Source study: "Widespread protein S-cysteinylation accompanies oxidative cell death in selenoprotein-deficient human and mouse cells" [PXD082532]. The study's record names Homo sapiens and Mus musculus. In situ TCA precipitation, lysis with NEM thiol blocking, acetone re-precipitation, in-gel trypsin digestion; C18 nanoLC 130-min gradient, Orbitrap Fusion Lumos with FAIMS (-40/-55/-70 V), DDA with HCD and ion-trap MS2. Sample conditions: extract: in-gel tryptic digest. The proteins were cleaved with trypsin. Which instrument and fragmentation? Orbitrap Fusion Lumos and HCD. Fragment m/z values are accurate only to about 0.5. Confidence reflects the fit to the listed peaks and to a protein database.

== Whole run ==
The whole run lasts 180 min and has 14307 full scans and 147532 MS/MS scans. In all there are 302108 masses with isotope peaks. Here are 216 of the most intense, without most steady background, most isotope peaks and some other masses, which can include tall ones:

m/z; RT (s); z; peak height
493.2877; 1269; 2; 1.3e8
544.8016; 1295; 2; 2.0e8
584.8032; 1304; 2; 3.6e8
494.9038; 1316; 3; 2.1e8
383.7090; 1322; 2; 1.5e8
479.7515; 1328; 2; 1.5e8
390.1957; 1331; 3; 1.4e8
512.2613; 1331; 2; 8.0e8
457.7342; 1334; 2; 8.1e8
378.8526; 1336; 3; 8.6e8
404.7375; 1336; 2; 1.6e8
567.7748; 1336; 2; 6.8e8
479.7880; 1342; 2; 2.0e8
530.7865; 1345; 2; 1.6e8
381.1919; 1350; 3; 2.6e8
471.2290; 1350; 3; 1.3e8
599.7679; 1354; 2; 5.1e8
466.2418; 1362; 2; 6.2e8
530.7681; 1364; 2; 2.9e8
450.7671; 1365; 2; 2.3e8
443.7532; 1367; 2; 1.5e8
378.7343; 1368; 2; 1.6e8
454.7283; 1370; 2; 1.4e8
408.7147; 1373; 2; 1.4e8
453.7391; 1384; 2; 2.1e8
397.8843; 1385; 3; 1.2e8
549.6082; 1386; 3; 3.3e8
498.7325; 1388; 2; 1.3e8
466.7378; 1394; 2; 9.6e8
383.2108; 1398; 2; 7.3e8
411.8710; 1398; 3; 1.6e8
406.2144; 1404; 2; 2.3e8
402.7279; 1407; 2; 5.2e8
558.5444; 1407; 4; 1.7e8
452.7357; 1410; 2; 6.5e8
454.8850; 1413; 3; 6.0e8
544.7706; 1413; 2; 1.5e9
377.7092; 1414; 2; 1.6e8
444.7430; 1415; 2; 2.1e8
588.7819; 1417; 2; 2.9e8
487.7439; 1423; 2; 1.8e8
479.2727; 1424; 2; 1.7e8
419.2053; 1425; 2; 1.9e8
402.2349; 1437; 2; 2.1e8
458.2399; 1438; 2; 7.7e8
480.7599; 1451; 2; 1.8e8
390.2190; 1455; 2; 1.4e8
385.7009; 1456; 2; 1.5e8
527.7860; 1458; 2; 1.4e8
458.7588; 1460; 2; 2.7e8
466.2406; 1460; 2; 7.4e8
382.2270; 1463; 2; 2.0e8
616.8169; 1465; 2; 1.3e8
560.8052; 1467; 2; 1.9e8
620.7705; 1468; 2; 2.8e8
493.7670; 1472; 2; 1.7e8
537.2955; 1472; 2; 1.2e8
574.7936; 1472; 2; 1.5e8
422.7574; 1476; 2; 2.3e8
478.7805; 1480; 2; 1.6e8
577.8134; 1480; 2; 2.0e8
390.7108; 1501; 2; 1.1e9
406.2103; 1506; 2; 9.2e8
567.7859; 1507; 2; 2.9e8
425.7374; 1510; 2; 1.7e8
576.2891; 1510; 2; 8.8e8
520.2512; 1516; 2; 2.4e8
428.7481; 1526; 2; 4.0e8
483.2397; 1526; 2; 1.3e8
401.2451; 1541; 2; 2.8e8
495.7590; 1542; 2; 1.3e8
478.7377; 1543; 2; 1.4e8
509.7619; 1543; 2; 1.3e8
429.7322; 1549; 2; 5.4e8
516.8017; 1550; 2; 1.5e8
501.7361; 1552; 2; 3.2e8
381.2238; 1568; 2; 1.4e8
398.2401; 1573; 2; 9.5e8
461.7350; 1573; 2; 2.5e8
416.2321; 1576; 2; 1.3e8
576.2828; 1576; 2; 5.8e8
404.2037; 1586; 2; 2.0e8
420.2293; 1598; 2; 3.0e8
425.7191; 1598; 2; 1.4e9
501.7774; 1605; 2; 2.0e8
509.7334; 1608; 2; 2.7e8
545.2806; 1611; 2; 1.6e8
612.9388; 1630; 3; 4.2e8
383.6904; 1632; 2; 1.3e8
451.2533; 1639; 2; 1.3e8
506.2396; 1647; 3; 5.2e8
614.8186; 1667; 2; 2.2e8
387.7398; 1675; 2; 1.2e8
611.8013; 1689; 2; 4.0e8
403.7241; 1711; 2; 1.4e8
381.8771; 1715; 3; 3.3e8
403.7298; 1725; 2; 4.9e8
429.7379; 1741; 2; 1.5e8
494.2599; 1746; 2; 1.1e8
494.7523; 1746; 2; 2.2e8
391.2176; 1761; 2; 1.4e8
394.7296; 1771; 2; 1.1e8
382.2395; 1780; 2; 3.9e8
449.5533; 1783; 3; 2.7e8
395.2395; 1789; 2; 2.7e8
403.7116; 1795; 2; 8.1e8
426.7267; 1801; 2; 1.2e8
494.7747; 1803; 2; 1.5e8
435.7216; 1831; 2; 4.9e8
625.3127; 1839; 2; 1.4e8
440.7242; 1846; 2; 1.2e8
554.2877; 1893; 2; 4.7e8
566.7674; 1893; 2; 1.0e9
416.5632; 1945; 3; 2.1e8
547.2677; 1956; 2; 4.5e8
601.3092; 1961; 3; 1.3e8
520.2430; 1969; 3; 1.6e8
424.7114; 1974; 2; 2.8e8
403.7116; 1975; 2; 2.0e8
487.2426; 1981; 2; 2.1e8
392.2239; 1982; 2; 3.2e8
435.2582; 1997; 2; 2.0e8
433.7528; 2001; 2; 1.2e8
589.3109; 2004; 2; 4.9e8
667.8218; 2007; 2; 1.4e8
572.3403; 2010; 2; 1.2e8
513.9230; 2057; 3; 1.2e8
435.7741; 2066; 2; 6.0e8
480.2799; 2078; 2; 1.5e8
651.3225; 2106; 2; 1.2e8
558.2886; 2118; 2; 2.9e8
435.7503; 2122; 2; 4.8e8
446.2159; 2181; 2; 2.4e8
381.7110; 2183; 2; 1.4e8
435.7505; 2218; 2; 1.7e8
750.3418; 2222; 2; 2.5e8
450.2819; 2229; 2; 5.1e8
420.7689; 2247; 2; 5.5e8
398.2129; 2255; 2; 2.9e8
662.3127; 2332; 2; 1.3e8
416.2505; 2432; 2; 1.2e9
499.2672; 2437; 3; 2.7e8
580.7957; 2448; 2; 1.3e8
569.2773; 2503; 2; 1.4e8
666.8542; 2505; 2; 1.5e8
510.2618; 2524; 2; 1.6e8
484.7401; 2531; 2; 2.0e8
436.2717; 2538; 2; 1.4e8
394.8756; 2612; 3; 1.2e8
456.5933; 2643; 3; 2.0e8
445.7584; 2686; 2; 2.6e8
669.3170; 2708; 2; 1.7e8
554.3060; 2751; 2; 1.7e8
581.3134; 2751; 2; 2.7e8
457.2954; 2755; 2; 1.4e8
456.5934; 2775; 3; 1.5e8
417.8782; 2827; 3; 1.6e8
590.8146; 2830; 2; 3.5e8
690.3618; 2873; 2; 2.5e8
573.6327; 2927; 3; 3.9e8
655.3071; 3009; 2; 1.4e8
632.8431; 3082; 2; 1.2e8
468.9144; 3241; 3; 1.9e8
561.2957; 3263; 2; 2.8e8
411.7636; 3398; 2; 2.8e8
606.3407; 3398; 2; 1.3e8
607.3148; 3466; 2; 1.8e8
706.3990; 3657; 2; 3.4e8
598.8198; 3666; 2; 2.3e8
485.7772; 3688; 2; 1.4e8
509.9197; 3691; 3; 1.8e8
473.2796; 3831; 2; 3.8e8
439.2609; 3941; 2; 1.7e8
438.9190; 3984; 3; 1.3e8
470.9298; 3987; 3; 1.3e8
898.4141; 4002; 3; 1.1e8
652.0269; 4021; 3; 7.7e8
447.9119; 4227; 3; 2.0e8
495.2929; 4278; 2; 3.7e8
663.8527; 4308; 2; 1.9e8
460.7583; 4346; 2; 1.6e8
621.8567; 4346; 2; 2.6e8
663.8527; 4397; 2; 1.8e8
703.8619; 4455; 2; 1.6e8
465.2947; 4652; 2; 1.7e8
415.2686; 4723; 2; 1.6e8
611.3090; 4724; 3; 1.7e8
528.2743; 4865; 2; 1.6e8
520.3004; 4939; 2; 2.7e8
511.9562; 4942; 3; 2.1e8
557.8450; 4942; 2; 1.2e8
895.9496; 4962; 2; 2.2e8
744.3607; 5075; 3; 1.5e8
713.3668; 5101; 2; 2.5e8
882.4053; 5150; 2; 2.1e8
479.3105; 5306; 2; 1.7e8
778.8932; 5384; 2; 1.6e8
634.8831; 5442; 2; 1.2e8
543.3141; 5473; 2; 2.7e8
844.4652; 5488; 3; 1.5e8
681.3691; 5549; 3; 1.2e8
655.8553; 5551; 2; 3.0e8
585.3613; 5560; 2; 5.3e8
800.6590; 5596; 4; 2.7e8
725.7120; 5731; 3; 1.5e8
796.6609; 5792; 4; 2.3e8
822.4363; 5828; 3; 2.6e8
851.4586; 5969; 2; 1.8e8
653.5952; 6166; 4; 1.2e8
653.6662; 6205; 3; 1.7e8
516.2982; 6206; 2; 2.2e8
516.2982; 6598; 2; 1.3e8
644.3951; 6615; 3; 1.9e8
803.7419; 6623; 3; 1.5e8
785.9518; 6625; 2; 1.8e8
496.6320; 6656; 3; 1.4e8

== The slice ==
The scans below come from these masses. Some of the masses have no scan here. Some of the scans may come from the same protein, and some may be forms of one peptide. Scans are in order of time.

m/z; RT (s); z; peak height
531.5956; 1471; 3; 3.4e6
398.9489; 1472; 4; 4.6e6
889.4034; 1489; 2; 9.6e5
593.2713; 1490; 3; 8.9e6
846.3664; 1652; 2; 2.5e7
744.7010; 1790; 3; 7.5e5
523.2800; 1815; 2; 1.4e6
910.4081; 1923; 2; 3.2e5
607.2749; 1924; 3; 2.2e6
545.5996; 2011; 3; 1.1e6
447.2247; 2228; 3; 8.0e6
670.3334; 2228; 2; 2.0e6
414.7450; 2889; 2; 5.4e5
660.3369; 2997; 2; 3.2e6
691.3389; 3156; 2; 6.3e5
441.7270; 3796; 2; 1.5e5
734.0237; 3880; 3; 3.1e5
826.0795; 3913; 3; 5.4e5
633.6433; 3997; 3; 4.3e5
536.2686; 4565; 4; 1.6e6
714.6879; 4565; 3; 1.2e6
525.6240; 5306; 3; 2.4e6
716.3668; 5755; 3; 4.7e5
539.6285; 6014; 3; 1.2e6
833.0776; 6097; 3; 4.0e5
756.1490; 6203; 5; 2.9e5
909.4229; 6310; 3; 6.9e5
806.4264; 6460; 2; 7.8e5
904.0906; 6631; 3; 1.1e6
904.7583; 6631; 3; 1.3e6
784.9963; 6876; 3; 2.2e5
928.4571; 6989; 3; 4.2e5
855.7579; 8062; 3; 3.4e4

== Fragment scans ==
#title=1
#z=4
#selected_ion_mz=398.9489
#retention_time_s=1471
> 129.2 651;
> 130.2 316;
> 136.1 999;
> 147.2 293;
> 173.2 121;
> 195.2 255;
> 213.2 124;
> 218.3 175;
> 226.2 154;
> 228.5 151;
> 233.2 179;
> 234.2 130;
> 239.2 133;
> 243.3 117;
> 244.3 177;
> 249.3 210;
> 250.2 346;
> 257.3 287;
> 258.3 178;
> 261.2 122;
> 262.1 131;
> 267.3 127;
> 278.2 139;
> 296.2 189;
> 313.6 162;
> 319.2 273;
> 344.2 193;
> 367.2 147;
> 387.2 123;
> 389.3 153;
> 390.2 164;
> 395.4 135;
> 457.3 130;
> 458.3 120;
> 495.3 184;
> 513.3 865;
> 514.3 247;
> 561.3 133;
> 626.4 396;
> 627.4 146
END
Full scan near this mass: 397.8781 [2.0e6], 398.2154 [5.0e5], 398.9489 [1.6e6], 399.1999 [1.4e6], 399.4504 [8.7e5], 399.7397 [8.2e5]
Peak assignments: 147.2 = y1 | 218.3 = y2 | 319.2 = y3 | 513.3 = y5 | 257.3 = y5++ | 626.4 = y6 | 395.4 = y7++ | 389.3 = b3 | 195.2 = b3++ | 561.3 = b5 | 129.2 = y1-H2O | 495.3 = y5-H2O | 136.1 = imm. Y | 514.3 = y5 isotope | 627.4 = y6 isotope
Candidate peptides:
#1 MKETAENYLGHTAK	99%
Protein: Stress-70 protein, mitochondrial (HSPA9, P38646, Homo sapiens)

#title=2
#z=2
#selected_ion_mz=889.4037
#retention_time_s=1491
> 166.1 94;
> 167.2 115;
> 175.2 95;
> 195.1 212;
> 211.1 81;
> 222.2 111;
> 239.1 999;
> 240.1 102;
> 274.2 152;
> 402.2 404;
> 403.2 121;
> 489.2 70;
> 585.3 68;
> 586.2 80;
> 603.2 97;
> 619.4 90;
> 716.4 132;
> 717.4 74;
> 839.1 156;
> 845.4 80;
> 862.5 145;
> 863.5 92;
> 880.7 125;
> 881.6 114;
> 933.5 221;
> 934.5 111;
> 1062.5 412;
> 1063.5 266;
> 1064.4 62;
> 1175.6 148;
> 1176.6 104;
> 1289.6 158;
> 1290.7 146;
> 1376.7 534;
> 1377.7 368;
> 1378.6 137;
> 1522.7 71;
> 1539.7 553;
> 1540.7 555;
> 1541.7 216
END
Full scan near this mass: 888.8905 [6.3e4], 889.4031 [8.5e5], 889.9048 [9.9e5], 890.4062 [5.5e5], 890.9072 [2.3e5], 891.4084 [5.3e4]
Peak assignments: 175.2 = y1 | 274.2 = y2 | 403.2 = y3 | 619.4 = y5 | 862.5 = y7 | 933.5 = y8 | 1062.5 = y9 | 1175.6 = y10 | 1289.6 = y11 | 1376.7 = y12 | 1539.7 = y13 | 839.1 = y14++ | 239.1 = b2 | 402.2 = b3 | 489.2 = b4 | 603.2 = b5 | 716.4 = b6 | 845.4 = b7 | 1522.7 = y13-NH3 | 222.2 = b2-NH3 | 585.3 = b5-H2O | 586.2 = b5-NH3 | 211.1 = a2 | 880.7 = p-H2O++ | 717.4 = b6 isotope | 863.5 = y7 isotope | 934.5 = y8 isotope | 1063.5 = y9 isotope | 1176.6 = y10 isotope | 1290.7 = y11 isotope | 1377.7 = y12 isotope | 1540.7 = y13 isotope
Candidate peptides:
#1 THYSNIEANESEEVR	99%
Protein: Calpain small subunit 1 (CAPNS1, P04632, Homo sapiens)

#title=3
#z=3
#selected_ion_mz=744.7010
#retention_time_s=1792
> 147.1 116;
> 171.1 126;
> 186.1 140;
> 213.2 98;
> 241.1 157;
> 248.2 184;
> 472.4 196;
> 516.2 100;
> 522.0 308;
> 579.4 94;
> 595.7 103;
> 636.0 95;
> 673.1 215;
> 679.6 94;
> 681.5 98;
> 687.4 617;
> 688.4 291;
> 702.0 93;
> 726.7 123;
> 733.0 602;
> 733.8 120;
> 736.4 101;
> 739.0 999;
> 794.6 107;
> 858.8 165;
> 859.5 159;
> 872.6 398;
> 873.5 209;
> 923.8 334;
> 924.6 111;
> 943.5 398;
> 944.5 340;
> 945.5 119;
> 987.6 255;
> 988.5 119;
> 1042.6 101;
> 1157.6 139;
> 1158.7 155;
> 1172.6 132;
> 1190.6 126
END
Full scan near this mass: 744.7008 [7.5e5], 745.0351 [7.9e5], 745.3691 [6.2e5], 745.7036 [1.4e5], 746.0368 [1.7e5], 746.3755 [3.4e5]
Peak assignments: 147.1 = y1 | 248.2 = y2 | 687.4 = y6 | 872.6 = y8 | 943.5 = y9 | 472.4 = y9++ | 1042.6 = y10 | 522.0 = y10++ | 1157.6 = y11 | 579.4 = y11++ | 636.0 = y12++ | 679.6 = y13++ | 794.6 = y15++ | 858.8 = y16++ | 923.8 = y17++ | 987.6 = y18++ | 516.2 = b4 | 1190.6 = b10 | 595.7 = b10++ | 241.1 = b2-H2O | 739.0 = p-H2O+++ | 688.4 = y6 isotope | 873.5 = y8 isotope
Candidate peptides:
#1 [Acetyl]-ESKEEETSIDVAGKPNEVTK	45%
Protein: Monocarboxylate transporter 1 (SLC16A1, P53985, Homo sapiens), if the peptide is right

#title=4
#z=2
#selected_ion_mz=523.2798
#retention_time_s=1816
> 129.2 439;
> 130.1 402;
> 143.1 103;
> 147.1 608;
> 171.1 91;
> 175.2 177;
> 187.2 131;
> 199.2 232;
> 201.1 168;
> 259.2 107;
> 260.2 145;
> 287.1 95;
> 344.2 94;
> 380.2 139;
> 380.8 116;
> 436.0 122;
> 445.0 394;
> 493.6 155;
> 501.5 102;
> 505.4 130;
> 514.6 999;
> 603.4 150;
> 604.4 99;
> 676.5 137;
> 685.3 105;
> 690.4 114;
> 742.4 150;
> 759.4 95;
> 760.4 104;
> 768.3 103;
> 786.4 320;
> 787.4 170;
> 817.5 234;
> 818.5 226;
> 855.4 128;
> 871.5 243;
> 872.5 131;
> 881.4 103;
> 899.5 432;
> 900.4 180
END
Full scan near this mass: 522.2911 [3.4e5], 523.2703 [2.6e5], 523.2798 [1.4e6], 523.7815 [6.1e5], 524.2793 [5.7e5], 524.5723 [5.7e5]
Peak assignments: 147.1 = y1 | 260.2 = y2 | 259.2 = b2 | 786.4 = b6 | 899.5 = b7 | 129.2 = y1-H2O | 768.3 = b6-H2O | 881.4 = b7-H2O | 871.5 = a7 | 514.6 = p-H2O++ | 787.4 = b6 isotope | 900.4 = b7 isotope
Candidate peptides:
#1 EEEIERLK	55%
#2 EEAQNLTLK	5%

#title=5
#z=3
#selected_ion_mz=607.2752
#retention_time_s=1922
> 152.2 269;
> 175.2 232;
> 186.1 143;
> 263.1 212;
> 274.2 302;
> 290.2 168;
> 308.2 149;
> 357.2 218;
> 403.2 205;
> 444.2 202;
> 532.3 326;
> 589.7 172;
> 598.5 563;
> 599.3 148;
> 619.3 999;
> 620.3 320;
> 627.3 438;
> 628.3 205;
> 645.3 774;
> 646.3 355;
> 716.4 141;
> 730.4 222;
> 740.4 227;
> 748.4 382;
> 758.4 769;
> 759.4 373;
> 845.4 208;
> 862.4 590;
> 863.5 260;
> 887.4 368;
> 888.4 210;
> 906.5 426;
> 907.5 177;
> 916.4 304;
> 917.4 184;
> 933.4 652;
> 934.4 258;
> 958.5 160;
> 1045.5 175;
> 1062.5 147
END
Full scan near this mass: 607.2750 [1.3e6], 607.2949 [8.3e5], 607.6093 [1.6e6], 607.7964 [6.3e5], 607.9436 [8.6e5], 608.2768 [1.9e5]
Relative to scan 2, this peptide measures about 42.01 Da heavier. The peaks in common include scan 2's y1, y2, y3, y5, y7, y8 and y9. Moved by the same mass: that scan's b6 to 758.4, b7 to 887.4.
Peak assignments: 175.2 = y1 | 274.2 = y2 | 403.2 = y3 | 532.3 = y4 | 619.3 = y5 | 748.4 = y6 | 862.4 = y7 | 933.4 = y8 | 1062.5 = y9 | 758.4 = b6 | 887.4 = b7 | 958.5 = b8 | 845.4 = y7-NH3 | 1045.5 = y9-NH3 | 263.1 = b2-H2O | 627.3 = b5-H2O | 740.4 = b6-H2O | 444.2 = b3 or b7++ | 645.3 = b5 or y11++ | 730.4 = y6-H2O or a6 | 620.3 = y5 isotope | 759.4 = b6 isotope | 863.5 = y7 isotope | 888.4 = b7 isotope | 934.4 = y8 isotope
Candidate peptides:
#1 [Acetyl]-THYSNIEANESEEVR	90%
Protein: Calpain small subunit 1 (CAPNS1, P04632, Homo sapiens)

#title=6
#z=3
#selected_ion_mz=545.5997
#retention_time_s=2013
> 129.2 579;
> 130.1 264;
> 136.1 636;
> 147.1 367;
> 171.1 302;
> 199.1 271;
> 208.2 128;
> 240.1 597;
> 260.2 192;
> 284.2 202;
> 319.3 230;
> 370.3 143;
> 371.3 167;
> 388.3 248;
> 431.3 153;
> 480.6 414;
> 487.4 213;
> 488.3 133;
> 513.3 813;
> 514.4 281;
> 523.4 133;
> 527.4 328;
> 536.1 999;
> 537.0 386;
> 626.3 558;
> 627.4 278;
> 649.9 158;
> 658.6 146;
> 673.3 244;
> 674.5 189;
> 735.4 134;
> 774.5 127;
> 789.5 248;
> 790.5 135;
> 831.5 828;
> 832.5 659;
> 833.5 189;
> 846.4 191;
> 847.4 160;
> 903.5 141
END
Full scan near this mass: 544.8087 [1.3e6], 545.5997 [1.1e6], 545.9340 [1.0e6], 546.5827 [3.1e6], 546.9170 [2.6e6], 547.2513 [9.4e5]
Against scan 1, this peptide measures about 42.01 Da heavier. Shared peaks include that scan's y1, y3, y5 and y6. Shifted by that mass: that scan's b3 to 431.3.
Peak assignments: 147.1 = y1 | 319.3 = y3 | 513.3 = y5 | 626.3 = y6 | 789.5 = y7 | 903.5 = y8 | 431.3 = b3 | 846.4 = b7 | 129.2 = y1-H2O | 284.2 = b2-H2O | 649.9 = b11-H2O++ | 658.6 = y12-H2O++ or b11++ | 136.1 = imm. Y | 514.4 = y5 isotope | 627.4 = y6 isotope | 790.5 = y7 isotope
Candidate peptides:
#1 [Delta:H(2)C(2)]-M[Oxidation]KETAENYLGHTAK	90%
Protein: Stress-70 protein, mitochondrial (HSPA9, P38646, Homo sapiens)

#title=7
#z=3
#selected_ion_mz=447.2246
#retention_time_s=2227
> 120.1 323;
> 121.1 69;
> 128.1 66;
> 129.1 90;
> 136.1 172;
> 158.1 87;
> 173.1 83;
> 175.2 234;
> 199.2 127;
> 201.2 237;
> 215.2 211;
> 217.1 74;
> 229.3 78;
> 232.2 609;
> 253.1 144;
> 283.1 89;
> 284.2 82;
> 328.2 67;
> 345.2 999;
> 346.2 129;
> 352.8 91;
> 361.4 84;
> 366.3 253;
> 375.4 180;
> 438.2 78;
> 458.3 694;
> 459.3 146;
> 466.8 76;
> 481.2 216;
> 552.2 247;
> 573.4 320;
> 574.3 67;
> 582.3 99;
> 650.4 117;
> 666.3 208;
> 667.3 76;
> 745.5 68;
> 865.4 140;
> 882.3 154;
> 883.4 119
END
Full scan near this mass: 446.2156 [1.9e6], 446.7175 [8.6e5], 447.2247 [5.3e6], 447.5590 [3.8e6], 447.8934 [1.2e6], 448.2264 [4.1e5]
Peak assignments: 175.2 = y1 | 232.2 = y2 | 345.2 = y3 | 173.1 = y3++ | 458.3 = y4 | 573.4 = y5 | 229.3 = b2 | 366.3 = b3 | 481.2 = b4 | 552.2 = b5 | 666.3 = b6 | 882.3 = b8 | 158.1 = y1-NH3 | 215.2 = y2-NH3 | 328.2 = y3-NH3 | 375.4 = b7-H2O++ | 865.4 = b8-NH3 | 201.2 = a2 | 459.3 = y4 isotope | 667.3 = b6 isotope
Candidate peptides:
#1 DLHDANTDLIGR	99%
Protein: Monocarboxylate transporter 1 (SLC16A1, P53985, Homo sapiens)

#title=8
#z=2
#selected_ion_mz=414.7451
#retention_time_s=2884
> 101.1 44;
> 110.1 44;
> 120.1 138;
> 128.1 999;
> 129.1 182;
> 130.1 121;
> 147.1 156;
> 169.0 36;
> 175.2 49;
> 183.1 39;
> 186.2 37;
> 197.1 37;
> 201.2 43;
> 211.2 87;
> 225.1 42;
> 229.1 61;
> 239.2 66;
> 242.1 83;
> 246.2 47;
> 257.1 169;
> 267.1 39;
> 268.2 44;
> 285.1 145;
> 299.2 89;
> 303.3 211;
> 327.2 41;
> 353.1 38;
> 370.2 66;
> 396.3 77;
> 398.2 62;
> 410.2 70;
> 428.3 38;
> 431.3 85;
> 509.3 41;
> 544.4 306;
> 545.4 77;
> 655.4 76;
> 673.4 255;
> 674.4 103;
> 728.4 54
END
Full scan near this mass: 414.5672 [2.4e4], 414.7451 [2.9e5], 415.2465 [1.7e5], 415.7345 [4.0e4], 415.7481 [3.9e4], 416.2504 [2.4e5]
Peak assignments: 147.1 = y1 | 246.2 = y2 | 303.3 = y3 | 431.3 = y4 | 544.4 = y5 | 673.4 = y6 | 285.1 = b2 | 398.2 = b3 | 229.1 = y2-NH3 | 655.4 = y6-H2O | 267.1 = b2-H2O | 509.3 = b4-NH3 | 128.1 = a1 | 257.1 = a2 | 370.2 = a3 | 545.4 = y5 isotope | 674.4 = y6 isotope
Candidate peptides:
#1 [Acetyl]-LELQGVK	85%
Protein: Glyoxalase domain-containing protein 4 (GLOD4, Q9HC38, Homo sapiens)

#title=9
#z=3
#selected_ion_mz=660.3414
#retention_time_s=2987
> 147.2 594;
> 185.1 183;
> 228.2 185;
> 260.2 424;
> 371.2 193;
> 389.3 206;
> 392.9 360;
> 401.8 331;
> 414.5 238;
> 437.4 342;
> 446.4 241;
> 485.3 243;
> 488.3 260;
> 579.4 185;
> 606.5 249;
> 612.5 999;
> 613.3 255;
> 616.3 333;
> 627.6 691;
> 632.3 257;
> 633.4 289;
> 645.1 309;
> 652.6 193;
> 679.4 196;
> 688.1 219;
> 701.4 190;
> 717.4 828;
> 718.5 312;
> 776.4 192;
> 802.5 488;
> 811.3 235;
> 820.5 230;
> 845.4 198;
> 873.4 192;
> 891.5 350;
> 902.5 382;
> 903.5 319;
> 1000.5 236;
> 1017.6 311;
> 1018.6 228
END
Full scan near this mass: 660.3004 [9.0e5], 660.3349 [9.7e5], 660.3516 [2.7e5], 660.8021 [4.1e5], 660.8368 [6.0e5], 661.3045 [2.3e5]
Peak assignments: 147.2 = y1 | 260.2 = y2 | 389.3 = y3 | 488.3 = y4 | 616.3 = y5 | 717.4 = y6 | 845.4 = y7 | 902.5 = y8 | 1017.6 = y9 | 485.3 = b4 | 632.3 = b5 | 820.5 = b7 | 891.5 = b8 | 446.4 = b8++ | 371.2 = y3-H2O | 1000.5 = y9-NH3 | 701.4 = b6-H2O | 873.4 = b8-H2O | 718.5 = y6 isotope | 1018.6 = y9 isotope
Candidate peptides:
#1 [Acetyl]-KSQVFSTAADGQTQVEIK	85%
Protein: Stress-70 protein, mitochondrial (HSPA9, P38646, Homo sapiens)

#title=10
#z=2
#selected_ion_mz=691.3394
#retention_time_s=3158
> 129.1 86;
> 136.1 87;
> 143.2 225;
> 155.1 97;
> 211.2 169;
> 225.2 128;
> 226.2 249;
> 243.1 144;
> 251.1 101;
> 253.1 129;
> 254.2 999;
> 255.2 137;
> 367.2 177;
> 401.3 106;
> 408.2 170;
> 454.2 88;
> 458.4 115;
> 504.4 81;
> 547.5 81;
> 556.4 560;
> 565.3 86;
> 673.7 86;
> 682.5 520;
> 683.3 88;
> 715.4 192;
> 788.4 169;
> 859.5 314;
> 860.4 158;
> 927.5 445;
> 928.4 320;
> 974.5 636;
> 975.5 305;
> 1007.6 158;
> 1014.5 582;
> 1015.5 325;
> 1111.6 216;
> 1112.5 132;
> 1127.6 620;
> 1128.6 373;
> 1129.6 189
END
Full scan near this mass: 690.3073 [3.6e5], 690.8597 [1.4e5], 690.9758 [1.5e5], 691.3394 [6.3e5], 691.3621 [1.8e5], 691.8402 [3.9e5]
Peak assignments: -
Candidate peptides: no confident match

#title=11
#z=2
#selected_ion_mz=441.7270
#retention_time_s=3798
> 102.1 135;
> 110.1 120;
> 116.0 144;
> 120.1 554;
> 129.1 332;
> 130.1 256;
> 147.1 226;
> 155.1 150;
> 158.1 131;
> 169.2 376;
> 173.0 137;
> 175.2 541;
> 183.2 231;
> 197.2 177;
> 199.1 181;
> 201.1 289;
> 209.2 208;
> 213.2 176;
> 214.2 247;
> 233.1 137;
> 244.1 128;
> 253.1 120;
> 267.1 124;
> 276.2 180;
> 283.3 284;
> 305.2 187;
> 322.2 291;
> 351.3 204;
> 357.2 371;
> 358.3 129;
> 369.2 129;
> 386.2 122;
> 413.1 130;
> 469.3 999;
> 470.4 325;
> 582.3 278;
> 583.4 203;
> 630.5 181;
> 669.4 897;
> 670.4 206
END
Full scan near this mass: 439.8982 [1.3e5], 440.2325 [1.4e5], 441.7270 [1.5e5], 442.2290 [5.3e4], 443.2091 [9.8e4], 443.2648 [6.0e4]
Peak assignments: -
Candidate peptides: not identified

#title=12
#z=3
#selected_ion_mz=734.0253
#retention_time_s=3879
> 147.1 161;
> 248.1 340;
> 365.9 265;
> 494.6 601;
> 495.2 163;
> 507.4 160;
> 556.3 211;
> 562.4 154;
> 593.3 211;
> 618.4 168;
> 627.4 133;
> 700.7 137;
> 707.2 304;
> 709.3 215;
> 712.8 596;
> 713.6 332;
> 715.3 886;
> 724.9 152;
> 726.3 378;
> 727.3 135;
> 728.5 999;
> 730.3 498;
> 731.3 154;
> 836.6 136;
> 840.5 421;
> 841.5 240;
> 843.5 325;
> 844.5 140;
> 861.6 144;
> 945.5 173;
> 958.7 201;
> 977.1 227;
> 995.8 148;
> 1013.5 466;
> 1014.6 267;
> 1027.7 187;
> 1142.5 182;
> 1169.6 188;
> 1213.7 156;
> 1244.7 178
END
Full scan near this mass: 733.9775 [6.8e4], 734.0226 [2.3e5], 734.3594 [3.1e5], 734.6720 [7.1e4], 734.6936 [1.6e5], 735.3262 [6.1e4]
Peak assignments: -
Candidate peptides: unidentified

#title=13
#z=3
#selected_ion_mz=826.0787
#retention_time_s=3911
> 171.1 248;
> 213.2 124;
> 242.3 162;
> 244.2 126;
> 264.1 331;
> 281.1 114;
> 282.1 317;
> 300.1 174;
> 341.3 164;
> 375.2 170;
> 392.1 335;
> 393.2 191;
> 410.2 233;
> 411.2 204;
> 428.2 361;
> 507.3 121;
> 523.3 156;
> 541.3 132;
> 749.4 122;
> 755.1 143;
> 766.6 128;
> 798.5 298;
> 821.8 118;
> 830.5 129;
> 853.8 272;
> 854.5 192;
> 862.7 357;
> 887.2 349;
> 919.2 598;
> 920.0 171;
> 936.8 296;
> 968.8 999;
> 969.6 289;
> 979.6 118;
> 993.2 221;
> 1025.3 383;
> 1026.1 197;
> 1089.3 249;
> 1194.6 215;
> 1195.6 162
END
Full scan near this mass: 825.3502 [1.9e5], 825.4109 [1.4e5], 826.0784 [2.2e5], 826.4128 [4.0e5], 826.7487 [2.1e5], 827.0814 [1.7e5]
Peak assignments: 507.3 = y4 | 749.4 = y6 | 979.6 = y8 | 1194.6 = y10 | 755.1 = y14++ | 862.7 = y16++ | 919.2 = y17++ | 968.8 = y18++ | 1025.3 = y19++ | 1089.3 = y20++ | 300.1 = b2 | 428.2 = b3 | 541.3 = b4 | 282.1 = b2-H2O | 410.2 = b3-H2O | 523.3 = b4-H2O | 375.2 = y3-H2O or y6++ | 1195.6 = y10 isotope
Candidate peptides:
#1 [Acetyl]-EQQIVIQSSGGLSKDDIENM[Oxidation]VK	60%
Protein: Stress-70 protein, mitochondrial (HSPA9, P38646, Homo sapiens), if the peptide is right

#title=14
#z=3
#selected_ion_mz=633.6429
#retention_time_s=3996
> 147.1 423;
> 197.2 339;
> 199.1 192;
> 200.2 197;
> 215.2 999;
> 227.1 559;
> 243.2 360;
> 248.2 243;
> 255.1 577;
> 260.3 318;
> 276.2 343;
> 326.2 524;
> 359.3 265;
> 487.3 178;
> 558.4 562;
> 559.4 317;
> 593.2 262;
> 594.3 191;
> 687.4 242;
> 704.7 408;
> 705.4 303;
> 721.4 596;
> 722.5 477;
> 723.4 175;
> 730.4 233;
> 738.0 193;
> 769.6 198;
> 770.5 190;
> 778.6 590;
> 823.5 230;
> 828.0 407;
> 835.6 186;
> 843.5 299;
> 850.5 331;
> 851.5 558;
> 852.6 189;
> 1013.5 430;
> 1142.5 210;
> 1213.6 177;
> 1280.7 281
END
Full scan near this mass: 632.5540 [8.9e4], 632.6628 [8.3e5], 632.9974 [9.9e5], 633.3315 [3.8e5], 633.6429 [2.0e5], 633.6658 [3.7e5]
Peak assignments: 147.1 = y1 | 248.2 = y2 | 593.2 = y5 | 730.4 = y6 | 843.5 = y7 | 1013.5 = y9 | 1142.5 = y10 | 1213.6 = y11 | 738.0 = y13++ | 255.1 = b2 | 326.2 = b3 | 359.3 = y3-H2O | 227.1 = a2
Candidate peptides:
#1 [Delta:H(2)C(2)]-VEAVNM[Oxidation]AEGIIHDTETK	90%
Protein: Stress-70 protein, mitochondrial (HSPA9, P38646, Homo sapiens)

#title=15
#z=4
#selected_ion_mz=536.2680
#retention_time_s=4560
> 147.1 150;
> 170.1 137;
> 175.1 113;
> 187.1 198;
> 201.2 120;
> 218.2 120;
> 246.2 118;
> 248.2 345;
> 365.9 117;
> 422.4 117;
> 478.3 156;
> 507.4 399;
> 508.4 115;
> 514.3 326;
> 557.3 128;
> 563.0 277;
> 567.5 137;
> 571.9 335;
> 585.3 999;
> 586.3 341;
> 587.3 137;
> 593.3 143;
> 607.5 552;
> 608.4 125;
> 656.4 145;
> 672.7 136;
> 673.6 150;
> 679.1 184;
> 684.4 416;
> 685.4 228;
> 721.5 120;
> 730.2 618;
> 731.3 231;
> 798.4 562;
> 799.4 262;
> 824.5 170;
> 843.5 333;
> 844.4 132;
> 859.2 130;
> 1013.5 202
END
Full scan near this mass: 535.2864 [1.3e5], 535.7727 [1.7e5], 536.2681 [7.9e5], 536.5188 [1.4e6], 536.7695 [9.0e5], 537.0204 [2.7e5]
Relative to scan 14, this peptide measures about 243.14 Da heavier. Shared peaks include that scan's y1, y2, y5, y7 and y9.
Peak assignments: 147.1 = y1 | 248.2 = y2 | 478.3 = y4 | 593.3 = y5 | 365.9 = y6++ | 843.5 = y7 | 422.4 = y7++ | 1013.5 = y9 | 507.4 = y9++ | 571.9 = y10++ | 607.5 = y11++ | 672.7 = y12++ | 514.3 = b4 | 585.3 = b5 | 684.4 = b6 | 798.4 = b7 | 563.0 = y10-H2O++ | 656.4 = a6 | 730.2 = y6 or y13++ | 586.3 = b5 isotope | 685.4 = b6 isotope | 799.4 = b7 isotope | 844.4 = y7 isotope
Candidate peptides:
#1 ERVEAVNMAEGIIHDTETK	99%
Protein: Stress-70 protein, mitochondrial (HSPA9, P38646, Homo sapiens)

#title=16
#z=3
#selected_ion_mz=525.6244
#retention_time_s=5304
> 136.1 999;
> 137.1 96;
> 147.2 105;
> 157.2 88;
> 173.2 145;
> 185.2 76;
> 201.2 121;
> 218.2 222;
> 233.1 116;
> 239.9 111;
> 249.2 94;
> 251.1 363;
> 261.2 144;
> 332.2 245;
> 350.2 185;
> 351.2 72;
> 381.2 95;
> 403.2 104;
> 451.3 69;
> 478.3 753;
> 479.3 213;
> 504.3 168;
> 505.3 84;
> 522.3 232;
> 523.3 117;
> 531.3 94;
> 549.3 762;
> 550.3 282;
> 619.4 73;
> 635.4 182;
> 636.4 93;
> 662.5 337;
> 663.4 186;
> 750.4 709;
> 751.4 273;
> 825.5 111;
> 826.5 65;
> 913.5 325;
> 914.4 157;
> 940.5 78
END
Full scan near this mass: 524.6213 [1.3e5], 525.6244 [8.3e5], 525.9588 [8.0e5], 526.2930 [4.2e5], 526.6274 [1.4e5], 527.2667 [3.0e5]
Peak assignments: 147.2 = y1 | 218.2 = y2 | 381.2 = y3 | 478.3 = y4 | 239.9 = y4++ | 549.3 = y5 | 662.5 = y6 | 825.5 = y7 | 940.5 = y8 | 251.1 = b2 | 350.2 = b3 | 451.3 = b4 | 522.3 = b5 | 635.4 = b6 | 750.4 = b7 | 913.5 = b8 | 201.2 = y2-NH3 | 531.3 = y5-H2O | 233.1 = b2-H2O | 332.2 = b3-H2O | 504.3 = b5-H2O | 136.1 = imm. Y | 479.3 = y4 isotope | 550.3 = y5 isotope | 636.4 = b6 isotope | 663.4 = y6 isotope | 751.4 = b7 isotope | 826.5 = y7 isotope | 914.4 = b8 isotope
Candidate peptides:
#1 LHVTALDYLAPYAK	99%
Protein: 60S ribosome subunit biogenesis protein NIP7 homolog (NIP7, Q9Y221, Homo sapiens)

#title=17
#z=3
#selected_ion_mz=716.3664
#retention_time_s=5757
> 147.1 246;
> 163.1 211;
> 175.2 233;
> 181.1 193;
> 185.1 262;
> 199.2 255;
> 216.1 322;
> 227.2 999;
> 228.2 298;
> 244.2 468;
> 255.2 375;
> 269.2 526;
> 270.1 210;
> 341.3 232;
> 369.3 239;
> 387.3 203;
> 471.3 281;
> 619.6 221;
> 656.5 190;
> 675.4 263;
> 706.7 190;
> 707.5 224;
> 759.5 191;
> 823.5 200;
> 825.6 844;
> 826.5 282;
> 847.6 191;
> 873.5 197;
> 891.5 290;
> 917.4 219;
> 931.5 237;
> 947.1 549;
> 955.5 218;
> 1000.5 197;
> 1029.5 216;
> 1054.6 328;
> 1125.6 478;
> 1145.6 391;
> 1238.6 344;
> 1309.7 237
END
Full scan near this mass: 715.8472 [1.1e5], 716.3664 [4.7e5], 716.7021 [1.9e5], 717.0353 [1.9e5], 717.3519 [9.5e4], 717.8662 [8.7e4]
Peak assignments: 147.1 = y1 | 891.5 = y8 | 1054.6 = y9 | 1125.6 = y10 | 1238.6 = y11 | 1309.7 = y12 | 825.6 = y16++ | 947.1 = y18++ | 255.2 = b2 | 369.3 = b3 | 185.1 = b3++ | 244.2 = y2-H2O | 873.5 = y8-H2O | 227.2 = a2 | 341.3 = a3
Candidate peptides:
#1 [Acetyl]-VINEPTAAALAYGLDKSEDK	35%
Protein: Stress-70 protein, mitochondrial (HSPA9, P38646, Homo sapiens), if the peptide is right

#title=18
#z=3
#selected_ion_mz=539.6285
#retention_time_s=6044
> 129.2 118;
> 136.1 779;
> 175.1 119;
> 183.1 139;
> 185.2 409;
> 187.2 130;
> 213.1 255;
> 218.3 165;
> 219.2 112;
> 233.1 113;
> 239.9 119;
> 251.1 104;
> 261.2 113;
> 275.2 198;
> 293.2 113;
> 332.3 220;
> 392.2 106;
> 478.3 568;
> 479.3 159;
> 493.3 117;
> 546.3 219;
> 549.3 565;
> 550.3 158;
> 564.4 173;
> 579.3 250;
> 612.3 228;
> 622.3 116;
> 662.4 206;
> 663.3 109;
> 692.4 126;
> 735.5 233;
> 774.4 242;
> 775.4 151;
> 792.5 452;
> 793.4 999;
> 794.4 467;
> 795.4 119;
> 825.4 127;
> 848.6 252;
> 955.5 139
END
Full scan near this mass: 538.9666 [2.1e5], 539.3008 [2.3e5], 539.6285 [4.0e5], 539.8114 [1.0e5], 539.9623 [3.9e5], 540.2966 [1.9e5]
Relative to scan 16, this peptide measures about 42.01 Da heavier. The peaks in common include scan 16's y2, y4, y4++, y5, y6 and y7. Shifted by that mass: scan 16's b2 to 293.2, b3 to 392.2, b4 to 493.3, b5 to 564.4, b7 to 792.5.
Peak assignments: 218.3 = y2 | 478.3 = y4 | 239.9 = y4++ | 549.3 = y5 | 662.4 = y6 | 825.4 = y7 | 293.2 = b2 | 392.2 = b3 | 493.3 = b4 | 564.4 = b5 | 792.5 = b7 | 955.5 = b8 | 129.2 = y1-H2O | 546.3 = b5-H2O | 774.4 = b7-H2O | 275.2 = b2-H2O or y5++ | 136.1 = imm. Y | 479.3 = y4 isotope | 550.3 = y5 isotope | 663.3 = y6 isotope | 775.4 = b7-H2O isotope
Candidate peptides:
#1 [Acetyl]-LHVTALDYLAPYAK	80%
Protein: 60S ribosome subunit biogenesis protein NIP7 homolog (NIP7, Q9Y221, Homo sapiens), if the peptide is right

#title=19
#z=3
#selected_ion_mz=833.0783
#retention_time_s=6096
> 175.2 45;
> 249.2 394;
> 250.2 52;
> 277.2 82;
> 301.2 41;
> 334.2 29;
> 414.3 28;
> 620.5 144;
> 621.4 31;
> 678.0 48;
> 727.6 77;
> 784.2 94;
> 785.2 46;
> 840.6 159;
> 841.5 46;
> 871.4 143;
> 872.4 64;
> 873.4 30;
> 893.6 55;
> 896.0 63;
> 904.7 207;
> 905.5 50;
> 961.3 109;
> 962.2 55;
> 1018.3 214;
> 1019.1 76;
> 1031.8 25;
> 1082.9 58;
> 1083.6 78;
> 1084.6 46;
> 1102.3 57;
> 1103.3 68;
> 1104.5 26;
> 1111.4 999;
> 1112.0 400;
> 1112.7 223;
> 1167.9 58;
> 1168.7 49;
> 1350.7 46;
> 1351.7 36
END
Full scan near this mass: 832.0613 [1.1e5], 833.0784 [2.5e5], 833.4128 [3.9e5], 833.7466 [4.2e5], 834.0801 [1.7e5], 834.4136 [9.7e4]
Peak assignments: 175.2 = y1 | 871.4 = y6 | 1083.6 = y8 | 620.5 = y9++ | 678.0 = y10++ | 727.6 = y11++ | 784.2 = y12++ | 840.6 = y13++ | 904.7 = y14++ | 961.3 = y15++ | 1018.3 = y16++ | 1082.9 = y17++ | 1111.4 = y18++ | 1167.9 = y19++ | 277.2 = b2 | 334.2 = b3 | 1102.3 = y18-H2O++ | 249.2 = a2 | 872.4 = y6 isotope | 1084.6 = y8 isotope
Candidate peptides:
#1 YIGENLQLLVDRPDGTYC[Nethylmaleimide]FR	99%
Protein: 60S ribosome subunit biogenesis protein NIP7 homolog (NIP7, Q9Y221, Homo sapiens)

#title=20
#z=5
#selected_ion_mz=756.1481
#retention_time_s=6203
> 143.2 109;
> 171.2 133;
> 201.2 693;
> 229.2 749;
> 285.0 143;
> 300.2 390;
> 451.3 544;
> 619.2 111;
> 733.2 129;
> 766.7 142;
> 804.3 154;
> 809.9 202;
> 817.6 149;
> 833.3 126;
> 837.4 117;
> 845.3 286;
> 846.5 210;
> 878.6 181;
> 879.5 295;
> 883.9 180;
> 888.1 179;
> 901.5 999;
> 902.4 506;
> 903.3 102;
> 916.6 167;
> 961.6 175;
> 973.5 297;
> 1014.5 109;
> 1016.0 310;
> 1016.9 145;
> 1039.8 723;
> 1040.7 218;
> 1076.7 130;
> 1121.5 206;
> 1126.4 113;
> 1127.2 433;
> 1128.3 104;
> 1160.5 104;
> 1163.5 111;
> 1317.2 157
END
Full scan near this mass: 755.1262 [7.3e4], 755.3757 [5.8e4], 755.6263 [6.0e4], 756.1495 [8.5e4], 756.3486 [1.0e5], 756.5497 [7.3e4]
Peak assignments: 733.2 = y5 | 804.3 = y6 | 901.5 = y7 | 451.3 = y7++ | 1014.5 = y8 | 961.6 = y15++ | 1317.2 = y21++ | 878.6 = y21+++ | 1016.0 = y25+++ | 1039.8 = y26+++ | 229.2 = b2 | 300.2 = b3 | 619.2 = b17+++ | 201.2 = a2 | 902.4 = y7 isotope
Candidate peptides:
#1 VEAVNM[Oxidation]AEGIIHDTETKMEEFKDQLPADEC[Nethylmaleimide]NK with an M+1 precursor	70%
#2 VEAVNMAEGIIHDTETKM[Oxidation]EEFKDQLPADEC[Nethylmaleimide]NK with an M+1 precursor	10%
Protein: Stress-70 protein, mitochondrial (HSPA9, P38646, Homo sapiens)

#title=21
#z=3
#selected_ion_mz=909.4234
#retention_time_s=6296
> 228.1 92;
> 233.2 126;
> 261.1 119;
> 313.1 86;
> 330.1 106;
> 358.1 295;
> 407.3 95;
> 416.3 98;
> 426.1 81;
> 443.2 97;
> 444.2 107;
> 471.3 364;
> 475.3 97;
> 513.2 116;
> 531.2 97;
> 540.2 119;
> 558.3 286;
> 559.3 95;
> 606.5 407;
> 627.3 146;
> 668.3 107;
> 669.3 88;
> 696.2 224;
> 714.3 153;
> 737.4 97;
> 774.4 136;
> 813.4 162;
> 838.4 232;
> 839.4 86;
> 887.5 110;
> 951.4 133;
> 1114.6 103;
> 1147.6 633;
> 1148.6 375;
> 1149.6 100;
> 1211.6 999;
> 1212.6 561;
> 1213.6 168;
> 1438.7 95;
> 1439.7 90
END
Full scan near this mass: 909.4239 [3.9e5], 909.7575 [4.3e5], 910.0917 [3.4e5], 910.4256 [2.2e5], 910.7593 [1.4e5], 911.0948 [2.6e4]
Peak assignments: 475.3 = y5 | 737.4 = y7 | 838.4 = y8 | 951.4 = y9 | 1114.6 = y10 | 1211.6 = y11 | 606.5 = y11++ | 1438.7 = y13 | 358.1 = b2 | 471.3 = b3 | 558.3 = b4 | 416.3 = b7++ | 540.2 = b4-H2O | 627.3 = b5-H2O | 714.3 = b6-H2O | 813.4 = b7-H2O | 330.1 = a2 | 443.2 = a3 | 1147.6 = a10 | 559.3 = b4 isotope | 839.4 = y8 isotope | 1212.6 = y11 isotope | 1439.7 = y13 isotope
Candidate peptides:
#1 C[Nethylmaleimide]ELSSSVQTDINLPYLTM[Oxidation]DSSGPK	90%
Protein: Stress-70 protein, mitochondrial (HSPA9, P38646, Homo sapiens)

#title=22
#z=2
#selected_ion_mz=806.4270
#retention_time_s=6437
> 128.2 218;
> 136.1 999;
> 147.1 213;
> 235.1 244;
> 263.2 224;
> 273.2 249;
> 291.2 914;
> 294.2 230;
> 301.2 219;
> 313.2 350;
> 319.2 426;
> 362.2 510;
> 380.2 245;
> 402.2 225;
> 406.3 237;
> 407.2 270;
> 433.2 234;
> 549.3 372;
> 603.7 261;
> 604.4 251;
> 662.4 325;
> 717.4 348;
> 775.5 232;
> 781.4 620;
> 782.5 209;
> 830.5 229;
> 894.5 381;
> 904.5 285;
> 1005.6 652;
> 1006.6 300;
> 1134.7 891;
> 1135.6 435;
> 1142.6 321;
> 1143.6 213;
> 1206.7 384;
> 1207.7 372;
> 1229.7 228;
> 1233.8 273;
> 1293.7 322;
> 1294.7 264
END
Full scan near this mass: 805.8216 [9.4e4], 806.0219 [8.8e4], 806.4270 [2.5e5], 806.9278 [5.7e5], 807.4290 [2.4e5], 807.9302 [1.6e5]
Peak assignments: 147.1 = y1 | 294.2 = y2 | 407.2 = y3 | 781.4 = y7 | 894.5 = y8 | 1206.7 = y11 | 1293.7 = y12 | 319.2 = b2 | 406.3 = b3 | 301.2 = b2-H2O | 128.2 = a1 | 291.2 = a2 | 136.1 = imm. Y | 782.5 = y7 isotope | 1294.7 = y12 isotope
Candidate peptides:
#1 [Acetyl]-LYSPSQIGAFVLM[Oxidation]K	80%
Protein: Stress-70 protein, mitochondrial (HSPA9, P38646, Homo sapiens), if the peptide is right

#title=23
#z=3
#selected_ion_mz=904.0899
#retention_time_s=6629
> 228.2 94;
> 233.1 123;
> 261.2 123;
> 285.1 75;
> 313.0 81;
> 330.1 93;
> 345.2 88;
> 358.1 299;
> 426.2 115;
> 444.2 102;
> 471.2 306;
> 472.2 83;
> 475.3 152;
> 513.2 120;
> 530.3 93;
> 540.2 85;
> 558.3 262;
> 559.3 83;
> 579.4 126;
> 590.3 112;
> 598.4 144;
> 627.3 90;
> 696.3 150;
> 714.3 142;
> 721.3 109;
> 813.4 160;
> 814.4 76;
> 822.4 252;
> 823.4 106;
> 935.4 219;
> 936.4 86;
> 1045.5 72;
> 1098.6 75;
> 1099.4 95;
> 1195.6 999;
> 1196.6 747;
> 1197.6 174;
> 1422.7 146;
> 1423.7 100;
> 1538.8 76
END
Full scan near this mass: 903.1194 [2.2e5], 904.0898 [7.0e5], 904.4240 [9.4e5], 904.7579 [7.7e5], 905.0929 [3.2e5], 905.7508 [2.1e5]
Compared with scan 21, the neutral mass is about 16.00 Da lighter. Recurring here: that scan's b2, b3, b4 and y5. Moved by the same mass: that scan's y7 to 721.3, y8 to 822.4, y9 to 935.4, y10 to 1098.6, y11 to 1195.6.
Peak assignments: 475.3 = y5 | 590.3 = y6 | 721.3 = y7 | 822.4 = y8 | 935.4 = y9 | 1098.6 = y10 | 1195.6 = y11 | 598.4 = y11++ | 1422.7 = y13 | 358.1 = b2 | 471.2 = b3 | 558.3 = b4 | 540.2 = b4-H2O | 627.3 = b5-H2O | 714.3 = b6-H2O | 813.4 = b7-H2O | 330.1 = a2 | 530.3 = a4 | 472.2 = b3 isotope | 559.3 = b4 isotope | 814.4 = b7-H2O isotope | 823.4 = y8 isotope | 936.4 = y9 isotope | 1196.6 = y11 isotope | 1423.7 = y13 isotope
Candidate peptides:
#1 C[Nethylmaleimide]ELSSSVQTDINLPYLTMDSSGPK	85%
#2 C[Nethylmaleimide]ELSSSVQTDINLPYLTM[Oxidation]DASGPK	5%
Protein: Stress-70 protein, mitochondrial (HSPA9, P38646, Homo sapiens)

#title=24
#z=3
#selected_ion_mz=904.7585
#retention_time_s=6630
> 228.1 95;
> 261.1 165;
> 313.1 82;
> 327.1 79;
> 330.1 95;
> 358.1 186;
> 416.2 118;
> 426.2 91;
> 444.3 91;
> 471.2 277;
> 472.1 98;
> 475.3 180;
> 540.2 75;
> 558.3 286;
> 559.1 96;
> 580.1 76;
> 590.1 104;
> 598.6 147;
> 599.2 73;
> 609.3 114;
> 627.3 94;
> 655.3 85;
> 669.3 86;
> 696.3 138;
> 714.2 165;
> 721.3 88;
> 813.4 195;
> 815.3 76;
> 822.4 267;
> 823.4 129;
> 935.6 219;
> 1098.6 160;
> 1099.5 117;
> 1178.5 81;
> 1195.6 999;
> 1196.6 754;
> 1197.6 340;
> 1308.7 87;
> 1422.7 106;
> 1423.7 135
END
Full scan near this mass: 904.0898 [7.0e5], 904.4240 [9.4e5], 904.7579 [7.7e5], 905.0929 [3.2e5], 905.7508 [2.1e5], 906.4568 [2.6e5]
Peak assignments: 475.3 = y5 | 721.3 = y7 | 822.4 = y8 | 935.6 = y9 | 1098.6 = y10 | 1195.6 = y11 | 598.6 = y11++ | 1308.7 = y12 | 655.3 = y12++ | 1422.7 = y13 | 358.1 = b2 | 471.2 = b3 | 558.3 = b4 | 416.2 = b7++ | 1178.5 = y11-NH3 | 540.2 = b4-H2O | 627.3 = b5-H2O | 714.2 = b6-H2O | 813.4 = b7-H2O | 330.1 = a2 | 472.1 = b3 isotope | 559.1 = b4 isotope | 823.4 = y8 isotope | 1099.5 = y10 isotope | 1196.6 = y11 isotope
Candidate peptides:
#1 C[Nethylmaleimide]ELSSSVQTDINLPYLTMDSSGPK with an M+2 precursor	95%
Protein: Stress-70 protein, mitochondrial (HSPA9, P38646, Homo sapiens)

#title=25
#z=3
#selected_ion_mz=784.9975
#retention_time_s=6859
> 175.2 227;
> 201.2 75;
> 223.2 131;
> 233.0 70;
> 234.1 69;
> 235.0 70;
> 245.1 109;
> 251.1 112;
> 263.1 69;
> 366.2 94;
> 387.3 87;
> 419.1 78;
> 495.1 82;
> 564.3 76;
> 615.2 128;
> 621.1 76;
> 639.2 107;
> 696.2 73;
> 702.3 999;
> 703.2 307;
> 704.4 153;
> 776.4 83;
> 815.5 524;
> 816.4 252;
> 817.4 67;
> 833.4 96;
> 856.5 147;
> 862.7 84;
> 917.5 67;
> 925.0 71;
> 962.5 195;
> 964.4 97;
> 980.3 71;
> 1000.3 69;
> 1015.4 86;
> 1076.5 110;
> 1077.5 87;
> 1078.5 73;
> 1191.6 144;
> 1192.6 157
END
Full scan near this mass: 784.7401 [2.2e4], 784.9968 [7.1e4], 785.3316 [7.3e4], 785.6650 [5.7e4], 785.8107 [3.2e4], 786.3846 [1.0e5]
Peak assignments: 175.2 = y1 | 387.3 = y3 | 615.2 = y4 | 702.3 = y5 | 815.5 = y6 | 962.5 = y7 | 1076.5 = y8 | 1191.6 = y9 | 251.1 = b2 | 366.2 = b3 | 495.1 = b4 | 639.2 = b6 | 1015.4 = b9 | 696.2 = b12++ | 233.0 = b2-H2O | 564.3 = b5-H2O | 223.2 = a2 | 703.2 = y5 isotope | 816.4 = y6 isotope | 1077.5 = y8 isotope
Candidate peptides:
#1 YSDESGNM[Oxidation]DFDNFISC[Nethylmaleimide]LVR	99%
Protein: Calpain small subunit 1 (CAPNS1, P04632, Homo sapiens)

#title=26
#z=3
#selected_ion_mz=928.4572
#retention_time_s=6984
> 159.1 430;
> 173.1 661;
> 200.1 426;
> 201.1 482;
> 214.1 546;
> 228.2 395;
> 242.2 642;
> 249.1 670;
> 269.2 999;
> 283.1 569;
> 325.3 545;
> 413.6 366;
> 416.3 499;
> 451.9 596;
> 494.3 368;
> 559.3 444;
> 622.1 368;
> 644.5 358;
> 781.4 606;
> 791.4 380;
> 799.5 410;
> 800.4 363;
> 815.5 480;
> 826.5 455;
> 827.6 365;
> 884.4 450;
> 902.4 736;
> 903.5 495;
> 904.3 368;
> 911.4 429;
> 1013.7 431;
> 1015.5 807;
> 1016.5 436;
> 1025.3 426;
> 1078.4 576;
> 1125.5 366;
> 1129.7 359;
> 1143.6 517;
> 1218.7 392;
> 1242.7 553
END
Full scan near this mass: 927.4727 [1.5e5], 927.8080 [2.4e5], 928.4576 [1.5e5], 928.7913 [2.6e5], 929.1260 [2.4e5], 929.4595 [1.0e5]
Peak assignments: 269.2 = y2 | 416.3 = y3 | 201.1 = b2 | 559.3 = b5 | 902.4 = b9 | 451.9 = b9++ | 1015.5 = b10 | 1143.6 = b11 | 1242.7 = b12 | 622.1 = b12++ | 799.5 = b15++ | 1013.7 = b18++ | 884.4 = b9-H2O | 173.1 = a2 | 159.1 = imm. W | 903.5 = b9 isotope | 1016.5 = b10 isotope
Candidate peptides:
#1 SLDKDGTGQIQVNIQEWLQLTM[Oxidation]YS	90%
Protein: Calpain small subunit 1 (CAPNS1, P04632, Homo sapiens)

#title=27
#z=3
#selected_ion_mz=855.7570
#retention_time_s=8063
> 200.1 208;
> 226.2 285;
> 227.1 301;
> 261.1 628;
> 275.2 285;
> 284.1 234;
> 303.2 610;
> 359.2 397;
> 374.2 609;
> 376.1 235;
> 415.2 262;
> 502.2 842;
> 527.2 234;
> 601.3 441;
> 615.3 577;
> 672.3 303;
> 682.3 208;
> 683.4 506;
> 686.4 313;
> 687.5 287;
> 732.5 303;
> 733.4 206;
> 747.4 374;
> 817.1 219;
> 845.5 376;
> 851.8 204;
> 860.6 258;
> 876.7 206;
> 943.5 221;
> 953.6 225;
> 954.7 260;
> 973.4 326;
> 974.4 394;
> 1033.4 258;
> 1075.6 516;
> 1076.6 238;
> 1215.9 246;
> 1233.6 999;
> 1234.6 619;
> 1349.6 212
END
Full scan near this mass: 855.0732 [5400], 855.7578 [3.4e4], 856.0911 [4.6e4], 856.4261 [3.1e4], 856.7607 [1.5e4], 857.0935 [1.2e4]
Peak assignments: 261.1 = y2 | 601.3 = y5 | 732.5 = y6 | 845.5 = y7 | 974.4 = y8 | 1075.6 = y9 | 1233.6 = y11 | 303.2 = b2 | 502.2 = b4 | 615.3 = b5 | 686.4 = b6 | 973.4 = b9 | 851.8 = b16-H2O++ | 275.2 = a2 | 374.2 = y3 or b3 | 1076.6 = y9 isotope | 1234.6 = y11 isotope
Candidate peptides:
#1 [Acetyl]-LFAQLAGDDMEVSATELMNILNK	80%
Protein: Calpain small subunit 1 (CAPNS1, P04632, Homo sapiens), if the peptide is right

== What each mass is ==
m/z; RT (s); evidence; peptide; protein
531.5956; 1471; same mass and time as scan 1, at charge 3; MKETAENYLGHTAK; HSPA9
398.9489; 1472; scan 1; MKETAENYLGHTAK; HSPA9
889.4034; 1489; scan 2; THYSNIEANESEEVR; CAPNS1
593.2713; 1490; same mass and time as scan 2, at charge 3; THYSNIEANESEEVR; CAPNS1
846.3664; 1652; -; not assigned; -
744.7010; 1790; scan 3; [Acetyl]-ESKEEETSIDVAGKPNEVTK (only a guess); SLC16A1, if the peptide is right
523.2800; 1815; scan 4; EEEIERLK (uncertain); -
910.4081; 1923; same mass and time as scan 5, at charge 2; [Acetyl]-THYSNIEANESEEVR; CAPNS1
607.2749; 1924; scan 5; [Acetyl]-THYSNIEANESEEVR; CAPNS1
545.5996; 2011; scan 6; [Delta:H(2)C(2)]-M[Oxidation]KETAENYLGHTAK; HSPA9
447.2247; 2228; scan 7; DLHDANTDLIGR; SLC16A1
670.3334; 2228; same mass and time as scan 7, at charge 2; DLHDANTDLIGR; SLC16A1
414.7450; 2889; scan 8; [Acetyl]-LELQGVK; GLOD4
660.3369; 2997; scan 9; [Acetyl]-KSQVFSTAADGQTQVEIK; HSPA9
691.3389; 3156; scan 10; not assigned; -
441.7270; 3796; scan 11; not assigned; -
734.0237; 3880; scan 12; not assigned; -
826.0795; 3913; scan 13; [Acetyl]-EQQIVIQSSGGLSKDDIENM[Oxidation]VK (uncertain); HSPA9, if the peptide is right
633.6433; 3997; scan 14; [Delta:H(2)C(2)]-VEAVNM[Oxidation]AEGIIHDTETK; HSPA9
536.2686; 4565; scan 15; ERVEAVNMAEGIIHDTETK; HSPA9
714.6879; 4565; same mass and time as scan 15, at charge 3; ERVEAVNMAEGIIHDTETK; HSPA9
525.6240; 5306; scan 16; LHVTALDYLAPYAK; NIP7
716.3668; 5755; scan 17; [Acetyl]-VINEPTAAALAYGLDKSEDK (only a guess); HSPA9, if the peptide is right
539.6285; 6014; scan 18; [Acetyl]-LHVTALDYLAPYAK (uncertain); NIP7, if the peptide is right
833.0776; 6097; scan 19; YIGENLQLLVDRPDGTYC[Nethylmaleimide]FR; NIP7
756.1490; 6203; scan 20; VEAVNM[Oxidation]AEGIIHDTETKMEEFKDQLPADEC[Nethylmaleimide]NK with an M+1 precursor (site uncertain); HSPA9
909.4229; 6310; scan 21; C[Nethylmaleimide]ELSSSVQTDINLPYLTM[Oxidation]DSSGPK; HSPA9
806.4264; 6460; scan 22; [Acetyl]-LYSPSQIGAFVLM[Oxidation]K (uncertain); HSPA9, if the peptide is right
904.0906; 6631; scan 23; C[Nethylmaleimide]ELSSSVQTDINLPYLTMDSSGPK; HSPA9
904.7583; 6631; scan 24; C[Nethylmaleimide]ELSSSVQTDINLPYLTMDSSGPK with an M+2 precursor; HSPA9
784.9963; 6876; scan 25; YSDESGNM[Oxidation]DFDNFISC[Nethylmaleimide]LVR; CAPNS1
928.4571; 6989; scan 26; SLDKDGTGQIQVNIQEWLQLTM[Oxidation]YS; CAPNS1
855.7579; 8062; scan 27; [Acetyl]-LFAQLAGDDMEVSATELMNILNK (uncertain); CAPNS1, if the peptide is right

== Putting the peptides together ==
- Scans 1, 6, 9, 14, 15, 20, 21, 23 and 24: 6 peptides of Stress-70 protein, mitochondrial (HSPA9, P38646, Homo sapiens). These scans cover residues 174-187, 317-340, 468-485 and 577-610 of its 679 residues. Scans 13, 17 and 22 may belong here too.
- Scans 2, 5, 25 and 26: 3 peptides of Calpain small subunit 1 (CAPNS1, P04632, Homo sapiens). These scans cover residues 85-99, 217-235 and 245-268 of its 268 residues. Scan 27 may belong here too.
- Scans 16 and 19: 2 peptides of 60S ribosome subunit biogenesis protein NIP7 homolog (NIP7, Q9Y221, Homo sapiens). These scans cover residues 19-38 and 81-94 of its 180 residues. Scan 18 may belong here too.